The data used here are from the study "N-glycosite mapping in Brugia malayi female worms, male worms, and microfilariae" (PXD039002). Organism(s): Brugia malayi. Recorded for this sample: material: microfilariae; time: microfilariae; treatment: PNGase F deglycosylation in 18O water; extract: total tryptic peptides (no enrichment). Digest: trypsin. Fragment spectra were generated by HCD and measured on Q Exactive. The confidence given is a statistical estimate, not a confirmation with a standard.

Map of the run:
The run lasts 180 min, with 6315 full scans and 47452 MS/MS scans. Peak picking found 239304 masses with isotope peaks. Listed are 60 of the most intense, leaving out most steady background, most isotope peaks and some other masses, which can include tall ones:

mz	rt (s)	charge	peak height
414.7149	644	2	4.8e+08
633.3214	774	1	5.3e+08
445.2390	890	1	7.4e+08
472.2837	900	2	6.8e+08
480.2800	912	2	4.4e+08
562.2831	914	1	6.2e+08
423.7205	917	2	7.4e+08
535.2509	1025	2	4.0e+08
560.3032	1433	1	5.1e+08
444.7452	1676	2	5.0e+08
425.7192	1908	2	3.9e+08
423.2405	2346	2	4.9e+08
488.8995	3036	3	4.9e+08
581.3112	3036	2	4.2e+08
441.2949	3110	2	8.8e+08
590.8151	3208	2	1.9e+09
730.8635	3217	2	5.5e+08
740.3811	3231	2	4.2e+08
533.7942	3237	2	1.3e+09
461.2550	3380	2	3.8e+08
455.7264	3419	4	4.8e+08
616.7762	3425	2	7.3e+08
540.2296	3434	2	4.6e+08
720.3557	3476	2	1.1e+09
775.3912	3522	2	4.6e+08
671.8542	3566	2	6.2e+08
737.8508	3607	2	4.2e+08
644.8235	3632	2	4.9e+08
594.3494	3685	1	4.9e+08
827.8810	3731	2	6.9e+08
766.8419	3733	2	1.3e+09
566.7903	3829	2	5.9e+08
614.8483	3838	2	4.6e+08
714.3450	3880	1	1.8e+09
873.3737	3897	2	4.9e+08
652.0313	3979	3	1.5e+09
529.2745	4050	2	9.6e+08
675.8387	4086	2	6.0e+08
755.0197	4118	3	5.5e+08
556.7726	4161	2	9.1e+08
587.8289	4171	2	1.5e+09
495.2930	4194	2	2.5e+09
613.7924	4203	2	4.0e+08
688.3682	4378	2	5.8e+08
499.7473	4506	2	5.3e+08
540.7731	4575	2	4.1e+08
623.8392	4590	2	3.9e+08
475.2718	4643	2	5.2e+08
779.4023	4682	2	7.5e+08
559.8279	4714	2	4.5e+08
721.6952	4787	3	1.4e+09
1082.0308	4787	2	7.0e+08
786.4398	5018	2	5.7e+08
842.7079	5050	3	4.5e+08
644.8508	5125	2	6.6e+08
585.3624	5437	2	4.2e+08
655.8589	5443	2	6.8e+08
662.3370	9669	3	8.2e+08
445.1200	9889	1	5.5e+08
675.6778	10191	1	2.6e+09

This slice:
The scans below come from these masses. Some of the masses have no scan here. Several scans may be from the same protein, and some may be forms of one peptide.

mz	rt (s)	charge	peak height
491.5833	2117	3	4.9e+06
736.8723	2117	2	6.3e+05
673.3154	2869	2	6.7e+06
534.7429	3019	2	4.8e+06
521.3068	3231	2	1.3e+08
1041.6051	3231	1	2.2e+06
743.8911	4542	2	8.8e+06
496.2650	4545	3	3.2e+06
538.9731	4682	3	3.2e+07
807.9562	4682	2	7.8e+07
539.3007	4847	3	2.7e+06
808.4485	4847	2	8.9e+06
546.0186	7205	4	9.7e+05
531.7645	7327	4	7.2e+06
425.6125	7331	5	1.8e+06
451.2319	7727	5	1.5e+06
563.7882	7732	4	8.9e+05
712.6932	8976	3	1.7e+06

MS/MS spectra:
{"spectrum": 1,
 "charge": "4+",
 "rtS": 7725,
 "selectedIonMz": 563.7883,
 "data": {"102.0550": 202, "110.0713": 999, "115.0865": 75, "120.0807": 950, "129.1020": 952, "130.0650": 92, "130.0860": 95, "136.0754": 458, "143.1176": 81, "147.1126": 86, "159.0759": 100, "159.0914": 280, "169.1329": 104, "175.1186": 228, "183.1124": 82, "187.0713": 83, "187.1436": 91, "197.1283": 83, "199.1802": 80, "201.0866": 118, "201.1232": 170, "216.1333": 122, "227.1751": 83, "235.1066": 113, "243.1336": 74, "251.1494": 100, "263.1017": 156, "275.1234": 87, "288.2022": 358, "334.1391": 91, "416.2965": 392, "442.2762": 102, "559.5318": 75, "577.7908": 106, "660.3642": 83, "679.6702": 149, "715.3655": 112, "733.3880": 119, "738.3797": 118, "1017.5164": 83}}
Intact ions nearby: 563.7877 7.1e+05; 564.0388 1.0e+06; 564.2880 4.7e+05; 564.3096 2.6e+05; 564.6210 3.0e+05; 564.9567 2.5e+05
Candidate: SKFDAEVALHHEEVEDLRK
Reliability: strong
Source protein: Paramyosin (Q01202)
Marked peaks:
102.06 immonium E
110.07 immonium H
120.08 immonium F
129.10 y1-H2O
130.09 y1-NH3
147.11 y1
159.08 internal-DA-CO
187.07 internal-DA
201.09 internal-AE
216.13 b2
235.11 internal-FD-CO
251.15 internal-LH
263.10 internal-FD
275.12 internal-HH
334.14 internal-FDA
416.30 y3
559.53 precursor-NH3 4+
577.79 y9 2+
660.36 y5
679.67 y17 3+
738.38 y12 2+
1017.52 y8

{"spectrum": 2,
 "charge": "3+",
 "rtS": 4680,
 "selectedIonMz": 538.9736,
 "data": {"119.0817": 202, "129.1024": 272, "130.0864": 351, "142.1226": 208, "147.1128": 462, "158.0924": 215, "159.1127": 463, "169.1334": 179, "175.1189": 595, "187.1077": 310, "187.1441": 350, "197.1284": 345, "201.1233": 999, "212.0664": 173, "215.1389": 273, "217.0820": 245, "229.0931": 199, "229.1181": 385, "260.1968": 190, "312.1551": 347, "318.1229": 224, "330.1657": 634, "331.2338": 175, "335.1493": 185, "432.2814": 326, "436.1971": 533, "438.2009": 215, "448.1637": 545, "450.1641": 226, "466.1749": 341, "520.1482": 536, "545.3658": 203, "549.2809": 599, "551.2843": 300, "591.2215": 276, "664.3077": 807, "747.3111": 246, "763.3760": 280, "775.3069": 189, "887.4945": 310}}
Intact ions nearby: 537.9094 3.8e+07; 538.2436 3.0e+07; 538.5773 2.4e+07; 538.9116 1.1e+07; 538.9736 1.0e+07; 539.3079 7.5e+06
Candidate: ITDLVSVNNNLTAIK
Reliability: very strong
Source protein: Paramyosin (Q01202)
Marked peaks:
129.10 y1-H2O
130.09 y1-NH3
147.11 y1
187.14 a2
197.13 b2-H2O
215.14 b2
260.20 y2
312.16 b3-H2O
330.17 b3
331.23 y3
432.28 y4
545.37 y5
887.49 y8

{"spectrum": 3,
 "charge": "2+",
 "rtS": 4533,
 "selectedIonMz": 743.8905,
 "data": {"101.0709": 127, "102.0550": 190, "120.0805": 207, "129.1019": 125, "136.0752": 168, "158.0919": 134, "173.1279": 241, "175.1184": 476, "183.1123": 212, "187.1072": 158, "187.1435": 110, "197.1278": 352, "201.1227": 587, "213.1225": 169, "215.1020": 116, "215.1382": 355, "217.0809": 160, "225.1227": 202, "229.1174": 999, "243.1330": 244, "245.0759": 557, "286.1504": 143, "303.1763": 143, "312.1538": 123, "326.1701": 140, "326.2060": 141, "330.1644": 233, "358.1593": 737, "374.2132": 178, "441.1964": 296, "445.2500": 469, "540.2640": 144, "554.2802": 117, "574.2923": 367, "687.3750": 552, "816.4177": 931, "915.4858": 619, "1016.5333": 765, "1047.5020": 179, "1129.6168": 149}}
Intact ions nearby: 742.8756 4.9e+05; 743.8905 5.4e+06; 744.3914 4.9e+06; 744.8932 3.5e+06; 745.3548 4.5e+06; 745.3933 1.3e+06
Candidate: IDELTVELEAAQR
Reliability: very strong
Source protein: Paramyosin (Q01202)
Marked peaks:
101.07 immonium Q
102.06 immonium E
158.09 y1-NH3
175.12 y1
187.14 internal-LT-CO
197.13 internal-LT-H2O
201.12 a2
215.14 internal-LT
217.08 internal-DE-CO
225.12 internal-EL-H2O
229.12 b2
243.13 internal-EL
245.08 internal-DE
286.15 y2-NH3
303.18 y2
330.16 a3
358.16 b3
374.21 y3
445.25 y4
554.28 b5-H2O
574.29 y5
687.38 y6
816.42 y7
915.49 y8
1016.53 y9
1129.62 y10

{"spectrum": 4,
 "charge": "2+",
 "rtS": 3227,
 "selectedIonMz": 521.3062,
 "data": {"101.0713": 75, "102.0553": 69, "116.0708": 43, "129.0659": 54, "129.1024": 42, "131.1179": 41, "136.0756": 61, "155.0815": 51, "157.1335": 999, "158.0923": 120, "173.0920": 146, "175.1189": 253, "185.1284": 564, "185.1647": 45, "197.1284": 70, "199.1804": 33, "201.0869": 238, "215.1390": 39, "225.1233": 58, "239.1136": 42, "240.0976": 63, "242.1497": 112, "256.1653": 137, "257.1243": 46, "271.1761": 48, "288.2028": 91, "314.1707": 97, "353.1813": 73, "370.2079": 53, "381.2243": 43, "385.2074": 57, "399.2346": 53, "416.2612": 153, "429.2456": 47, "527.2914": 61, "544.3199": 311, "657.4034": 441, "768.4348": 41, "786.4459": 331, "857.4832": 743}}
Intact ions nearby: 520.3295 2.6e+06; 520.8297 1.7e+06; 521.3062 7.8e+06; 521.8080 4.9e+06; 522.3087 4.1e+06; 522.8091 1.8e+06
Candidate: ALAELQQLR
Reliability: very strong
Source protein: Paramyosin (Q01202)
Marked peaks:
101.07 immonium Q
102.06 immonium E
157.13 a2
158.09 y1-NH3
173.09 internal-AE-CO
175.12 y1
185.13 b2
201.09 internal-AE
242.15 internal-LQ
256.17 b3
257.12 internal-QQ
271.18 y2-NH3
288.20 y2
314.17 internal-LAE
370.21 internal-LQQ
385.21 b4
399.23 y3-NH3
416.26 y3
429.25 y7 2+
527.29 y4-NH3
544.32 y4
657.40 y5
768.43 y6-H2O
786.45 y6
857.48 y7

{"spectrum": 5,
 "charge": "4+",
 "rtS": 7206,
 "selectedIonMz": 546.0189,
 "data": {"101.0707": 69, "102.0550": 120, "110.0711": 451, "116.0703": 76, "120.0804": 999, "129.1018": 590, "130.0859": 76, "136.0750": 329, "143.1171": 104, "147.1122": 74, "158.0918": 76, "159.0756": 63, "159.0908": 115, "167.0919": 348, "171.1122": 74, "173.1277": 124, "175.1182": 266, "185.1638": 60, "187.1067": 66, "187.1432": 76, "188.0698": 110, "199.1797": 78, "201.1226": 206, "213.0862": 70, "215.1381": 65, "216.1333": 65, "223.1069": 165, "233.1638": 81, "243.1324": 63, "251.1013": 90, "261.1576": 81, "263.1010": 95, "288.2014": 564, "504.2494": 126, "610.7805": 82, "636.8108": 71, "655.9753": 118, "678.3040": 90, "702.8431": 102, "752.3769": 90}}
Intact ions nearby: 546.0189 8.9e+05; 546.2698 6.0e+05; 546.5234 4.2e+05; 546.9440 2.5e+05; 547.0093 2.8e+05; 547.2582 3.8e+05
Candidate: SKFDAEVALHH[Carbamidomethyl]EEVEDLR
Reliability: very weak
Runners-up: SKFDAEVALH[Carbamidomethyl]HEEVEDLR (very weak)
The site of the modification is ambiguous.
Source protein: Paramyosin (Q01202), if the peptide is right
Marked peaks, assuming the first:
102.06 immonium E
110.07 immonium H
120.08 immonium F
143.12 internal-VA-CO
158.09 y1-NH3
171.11 internal-VA
175.12 y1
216.13 b2
263.10 internal-FD
288.20 y2
610.78 y9 2+
655.98 y16 3+
678.30 b6
702.84 y11 2+
752.38 y12 2+

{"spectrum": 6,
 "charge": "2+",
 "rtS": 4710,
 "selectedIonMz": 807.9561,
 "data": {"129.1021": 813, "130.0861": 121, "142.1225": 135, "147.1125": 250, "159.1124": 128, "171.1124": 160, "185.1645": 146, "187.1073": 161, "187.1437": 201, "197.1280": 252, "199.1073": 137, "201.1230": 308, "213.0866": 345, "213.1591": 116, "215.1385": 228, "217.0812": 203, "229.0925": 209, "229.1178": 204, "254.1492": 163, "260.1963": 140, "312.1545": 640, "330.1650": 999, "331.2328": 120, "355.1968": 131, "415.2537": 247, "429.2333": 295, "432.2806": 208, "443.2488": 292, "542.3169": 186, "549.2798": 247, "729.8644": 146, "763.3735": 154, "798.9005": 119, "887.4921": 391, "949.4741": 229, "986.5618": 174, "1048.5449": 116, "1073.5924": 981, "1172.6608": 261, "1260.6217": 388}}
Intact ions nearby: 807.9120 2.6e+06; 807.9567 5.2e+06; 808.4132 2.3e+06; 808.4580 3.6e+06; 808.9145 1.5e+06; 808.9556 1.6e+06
Same neutral mass as scan 2, at another charge and at about the same time. Shared peaks include that scan's b2, b3, y1, y2, y3, y4 and y8.
Candidate: ITDLVSVNNNLTAIK
Reliability: very strong
Source protein: Paramyosin (Q01202)
Marked peaks:
129.10 y1-H2O
130.09 y1-NH3
147.11 y1
159.11 internal-VS-CO
185.16 internal-LV-CO
187.11 internal-VS
187.14 a2
197.13 b2-H2O
201.12 internal-DL-CO
213.16 internal-LV
215.14 b2
217.08 internal-TD
229.09 internal-NN
229.12 internal-DL
260.20 y2
312.15 b3-H2O
330.17 b3
331.23 y3
415.25 y4-NH3
429.23 internal-TDLV
432.28 y4
443.25 b4
542.32 b5
887.49 y8
986.56 y9
1073.59 y10
1172.66 y11

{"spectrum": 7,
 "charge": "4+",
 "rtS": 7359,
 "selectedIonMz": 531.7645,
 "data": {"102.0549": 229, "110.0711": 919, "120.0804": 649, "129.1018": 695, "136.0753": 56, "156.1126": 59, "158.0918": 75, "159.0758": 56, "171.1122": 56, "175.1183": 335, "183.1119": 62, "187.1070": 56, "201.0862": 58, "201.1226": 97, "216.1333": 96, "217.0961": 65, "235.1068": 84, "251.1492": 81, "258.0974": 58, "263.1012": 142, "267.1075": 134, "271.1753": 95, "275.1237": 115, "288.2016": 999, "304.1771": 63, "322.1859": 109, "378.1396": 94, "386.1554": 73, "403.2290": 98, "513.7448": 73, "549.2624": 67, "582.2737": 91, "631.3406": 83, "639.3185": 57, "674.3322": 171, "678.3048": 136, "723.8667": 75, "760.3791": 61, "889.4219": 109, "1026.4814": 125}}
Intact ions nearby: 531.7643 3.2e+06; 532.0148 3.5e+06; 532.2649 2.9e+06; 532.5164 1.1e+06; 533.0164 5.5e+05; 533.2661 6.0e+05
Relative to scan 1, the neutral mass is about 128.10 Da lighter. Shared peaks include scan 1's b2. Moved by the same mass, divided by the ion's charge: that scan's y3 to 288.20 (y2 here), y8 to 889.42 (y7 here), y9 2+ to 513.74 (y8 2+ here), y12 2+ to 674.33 (y11 2+ here).
Candidate: SKFDAEVALHHEEVEDLR
Reliability: very strong
Source protein: Paramyosin (Q01202)
Marked peaks:
102.05 immonium E
110.07 immonium H
120.08 immonium F
158.09 y1-NH3
171.11 internal-VA
175.12 y1
201.09 internal-AE
216.13 b2
235.11 internal-FD-CO
251.15 internal-LH
263.10 internal-FD
267.11 internal-HE
271.18 y2-NH3
275.12 internal-HH
288.20 y2
322.19 internal-ALH
403.23 y3
513.74 y8 2+
549.26 b5
582.27 y9 2+
631.34 y5
674.33 y11 2+
678.30 b6
723.87 y12 2+
760.38 y6
889.42 y7
1026.48 y8

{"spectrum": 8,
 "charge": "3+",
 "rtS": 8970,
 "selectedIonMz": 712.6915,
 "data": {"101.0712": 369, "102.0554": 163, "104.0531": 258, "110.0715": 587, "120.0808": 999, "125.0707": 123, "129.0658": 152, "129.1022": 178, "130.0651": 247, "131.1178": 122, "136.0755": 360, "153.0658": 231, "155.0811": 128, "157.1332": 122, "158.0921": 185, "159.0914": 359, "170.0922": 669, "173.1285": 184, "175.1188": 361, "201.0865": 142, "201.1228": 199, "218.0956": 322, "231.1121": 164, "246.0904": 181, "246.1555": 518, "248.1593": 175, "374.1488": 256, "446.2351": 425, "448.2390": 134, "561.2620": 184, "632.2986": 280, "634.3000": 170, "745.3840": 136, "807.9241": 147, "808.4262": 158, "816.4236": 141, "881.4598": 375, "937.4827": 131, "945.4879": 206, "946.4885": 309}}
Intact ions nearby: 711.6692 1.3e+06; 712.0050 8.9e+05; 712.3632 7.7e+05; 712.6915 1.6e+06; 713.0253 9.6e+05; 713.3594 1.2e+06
Candidate: NMQFEIDRLTAALADAEAR with an M+1 precursor
Reliability: very strong
Source protein: Paramyosin (Q01202)
Marked peaks:
101.07 immonium Q
102.06 immonium E
104.05 immonium M
120.08 immonium F
158.09 y1-NH3
175.12 y1
201.09 internal-AE
218.10 a2
246.09 b2
246.16 y2
374.15 b3
446.24 y4
561.26 y5
632.30 y6
745.38 y7
807.92 y15 2+
808.43 y15 2+ M+1
816.42 y8
881.46 y16 2+
945.49 y17 2+

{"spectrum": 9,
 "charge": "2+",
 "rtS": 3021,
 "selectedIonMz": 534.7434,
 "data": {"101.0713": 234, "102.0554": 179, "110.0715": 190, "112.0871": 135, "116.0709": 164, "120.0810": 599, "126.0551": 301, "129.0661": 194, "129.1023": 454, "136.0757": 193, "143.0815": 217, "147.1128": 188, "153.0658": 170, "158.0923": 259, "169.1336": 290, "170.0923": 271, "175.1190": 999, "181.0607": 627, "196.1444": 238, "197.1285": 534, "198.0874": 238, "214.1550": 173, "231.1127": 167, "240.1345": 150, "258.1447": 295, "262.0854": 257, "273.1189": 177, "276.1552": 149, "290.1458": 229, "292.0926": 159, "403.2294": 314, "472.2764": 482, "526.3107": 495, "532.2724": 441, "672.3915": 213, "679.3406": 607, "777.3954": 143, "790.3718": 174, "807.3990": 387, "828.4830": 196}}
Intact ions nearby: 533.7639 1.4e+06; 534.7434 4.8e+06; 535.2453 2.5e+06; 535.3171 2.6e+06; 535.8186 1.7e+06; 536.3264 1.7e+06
Candidate: NM[Oxidation]QFEIDR
Reliability: very strong
Source protein: Paramyosin (Q01202)
Marked peaks:
101.07 immonium Q
102.06 immonium E
112.09 immonium R-NH3
120.08 immonium F
158.09 y1-NH3
175.12 y1
198.09 b2-CH4SO
262.09 b2
273.12 y2-NH3
290.15 y2
403.23 y3
532.27 y4
679.34 y5
790.37 y6-NH3
807.40 y6

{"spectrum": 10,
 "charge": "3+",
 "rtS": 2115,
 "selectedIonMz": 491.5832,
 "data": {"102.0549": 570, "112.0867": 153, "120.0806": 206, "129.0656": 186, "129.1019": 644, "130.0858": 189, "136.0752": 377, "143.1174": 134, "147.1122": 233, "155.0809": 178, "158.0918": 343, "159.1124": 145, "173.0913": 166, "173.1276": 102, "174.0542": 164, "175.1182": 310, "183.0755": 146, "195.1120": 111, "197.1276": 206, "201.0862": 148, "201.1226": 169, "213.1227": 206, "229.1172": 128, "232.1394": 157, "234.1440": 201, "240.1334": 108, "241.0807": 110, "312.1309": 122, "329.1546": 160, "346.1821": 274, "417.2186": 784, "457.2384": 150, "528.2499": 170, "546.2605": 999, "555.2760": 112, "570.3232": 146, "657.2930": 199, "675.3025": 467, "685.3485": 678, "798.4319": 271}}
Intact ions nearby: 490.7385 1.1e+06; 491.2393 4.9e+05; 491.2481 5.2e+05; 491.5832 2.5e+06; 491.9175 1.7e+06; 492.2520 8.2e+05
Candidate: KQAEIDLEEANGR
Reliability: very strong
Source protein: Paramyosin (Q01202)
Marked peaks:
102.05 immonium E
112.09 immonium R-NH3
120.08 b2-H2O 2+
158.09 y1-NH3
173.09 internal-AE-CO
175.12 y1
183.08 internal-AE-H2O
201.09 internal-AE
201.12 internal-ID-CO
229.12 internal-ID
232.14 y2
240.13 b2-NH3
329.15 y3-NH3
346.18 y3
417.22 y4
457.24 b4
528.25 y5-H2O
546.26 y5
555.28 b10-H2O 2+
570.32 b5
657.29 y6-H2O
675.30 y6
685.35 b6
798.43 b7

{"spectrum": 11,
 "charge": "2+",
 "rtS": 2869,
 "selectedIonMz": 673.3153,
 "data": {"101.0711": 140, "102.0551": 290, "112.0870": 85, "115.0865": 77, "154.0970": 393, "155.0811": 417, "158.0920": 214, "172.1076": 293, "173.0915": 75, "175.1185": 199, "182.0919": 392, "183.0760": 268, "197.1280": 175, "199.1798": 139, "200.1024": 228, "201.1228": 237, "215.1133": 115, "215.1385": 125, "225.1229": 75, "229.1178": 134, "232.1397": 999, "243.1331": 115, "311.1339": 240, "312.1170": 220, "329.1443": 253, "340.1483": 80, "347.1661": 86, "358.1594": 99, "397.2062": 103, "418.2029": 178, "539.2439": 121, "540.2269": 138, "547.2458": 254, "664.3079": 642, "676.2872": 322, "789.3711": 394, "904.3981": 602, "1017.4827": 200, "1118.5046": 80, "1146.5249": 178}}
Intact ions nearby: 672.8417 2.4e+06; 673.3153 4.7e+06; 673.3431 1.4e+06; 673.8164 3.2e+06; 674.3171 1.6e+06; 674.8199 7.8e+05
Candidate: QAEIDLEEAN[Deamidated]GR
Reliability: very strong
Source protein: Paramyosin (Q01202)
Marked peaks:
101.07 a1
102.06 immonium E
112.09 immonium R-NH3
158.09 y1-NH3
172.11 a2
175.12 y1
182.09 b2-H2O
183.08 b2-NH3
200.10 b2
201.12 internal-ID-CO
215.11 y2-NH3
215.14 internal-EI-CO
225.12 internal-EI-H2O
229.12 internal-ID
232.14 y2
243.13 internal-EI
311.13 b3-H2O
312.12 b3-NH3
329.14 b3
340.15 internal-EID-H2O
347.17 y3
358.16 internal-EID
418.20 y4
539.24 b5-H2O
540.23 b5-NH3
547.25 y5
664.31 precursor-H2O 2+
676.29 y6
789.37 y7
904.40 y8
1017.48 y9
1146.52 y10

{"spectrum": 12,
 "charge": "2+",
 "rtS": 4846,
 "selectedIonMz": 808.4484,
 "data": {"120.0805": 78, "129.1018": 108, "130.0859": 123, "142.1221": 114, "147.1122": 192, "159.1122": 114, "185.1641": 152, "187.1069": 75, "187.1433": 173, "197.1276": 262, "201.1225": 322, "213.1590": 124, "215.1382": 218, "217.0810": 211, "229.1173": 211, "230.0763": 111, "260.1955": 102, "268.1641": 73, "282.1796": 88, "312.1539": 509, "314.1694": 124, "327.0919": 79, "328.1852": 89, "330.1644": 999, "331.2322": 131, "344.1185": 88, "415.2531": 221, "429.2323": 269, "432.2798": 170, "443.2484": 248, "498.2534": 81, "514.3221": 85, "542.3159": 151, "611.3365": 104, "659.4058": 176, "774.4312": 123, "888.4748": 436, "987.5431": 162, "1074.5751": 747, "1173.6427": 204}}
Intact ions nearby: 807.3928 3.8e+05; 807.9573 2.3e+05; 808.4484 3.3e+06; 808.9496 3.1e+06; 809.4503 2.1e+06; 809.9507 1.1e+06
Compared with scan 2, the neutral mass is about 0.98 Da heavier. Shared peaks include scan 2's b2, b3, y1, y2, y3 and y4. Moved by the same mass: that scan's y8 to 888.47.
Candidate: ITDLVSVNN[Deamidated]NLTAIK
Reliability: strong
Source protein: Paramyosin (Q01202)
Marked peaks:
129.10 y1-H2O
130.09 y1-NH3
147.11 y1
159.11 internal-VS-CO
185.16 internal-LV-CO
187.11 internal-VS
187.14 a2
197.13 b2-H2O
201.12 internal-DL-CO
213.16 internal-LV
215.14 b2
217.08 internal-TD
229.12 internal-DL
230.08 internal-NN[Deamidated]
260.20 y2
312.15 b3-H2O
328.19 internal-DLV
330.16 b3
331.23 y3
344.12 internal-NN[Deamidated]N
415.25 y4-NH3
429.23 internal-TDLV
432.28 y4
443.25 b4
514.32 a5
542.32 b5
611.34 b6-H2O
659.41 y6
774.43 y7
888.47 y8
987.54 y9
1074.58 y10
1173.64 y11

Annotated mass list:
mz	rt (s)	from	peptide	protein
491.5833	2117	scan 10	KQAEIDLEEANGR	Paramyosin (Q01202)
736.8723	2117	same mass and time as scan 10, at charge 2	KQAEIDLEEANGR	Paramyosin (Q01202)
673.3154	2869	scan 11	QAEIDLEEAN[Deamidated]GR	Paramyosin (Q01202)
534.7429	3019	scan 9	NM[Oxidation]QFEIDR	Paramyosin (Q01202)
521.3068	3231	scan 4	ALAELQQLR	Paramyosin (Q01202)
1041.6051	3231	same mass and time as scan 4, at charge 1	ALAELQQLR	Paramyosin (Q01202)
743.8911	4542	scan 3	IDELTVELEAAQR	Paramyosin (Q01202)
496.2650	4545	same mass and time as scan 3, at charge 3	IDELTVELEAAQR	Paramyosin (Q01202)
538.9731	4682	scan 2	ITDLVSVNNNLTAIK	Paramyosin (Q01202)
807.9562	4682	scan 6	ITDLVSVNNNLTAIK	Paramyosin (Q01202)
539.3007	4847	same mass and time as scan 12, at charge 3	ITDLVSVNN[Deamidated]NLTAIK	Paramyosin (Q01202)
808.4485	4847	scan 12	ITDLVSVNN[Deamidated]NLTAIK	Paramyosin (Q01202)
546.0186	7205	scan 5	SKFDAEVALHH[Carbamidomethyl]EEVEDLR (only a guess)	Paramyosin (Q01202), if the peptide is right
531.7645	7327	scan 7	SKFDAEVALHHEEVEDLR	Paramyosin (Q01202)
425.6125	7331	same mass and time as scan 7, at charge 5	SKFDAEVALHHEEVEDLR	Paramyosin (Q01202)
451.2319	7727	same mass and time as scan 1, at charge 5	SKFDAEVALHHEEVEDLRK	Paramyosin (Q01202)
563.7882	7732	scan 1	SKFDAEVALHHEEVEDLRK	Paramyosin (Q01202)
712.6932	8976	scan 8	NMQFEIDRLTAALADAEAR with an M+1 precursor	Paramyosin (Q01202)

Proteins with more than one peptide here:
- Scans 1, 2, 3, 4, 6, 7, 8, 9, 10, 11 and 12: 9 peptides of Paramyosin (Q01202). These scans cover residues 305-323, 392-404, 493-501, 521-539 and 633-660 of its 880 residues. Scan 5 may belong here too.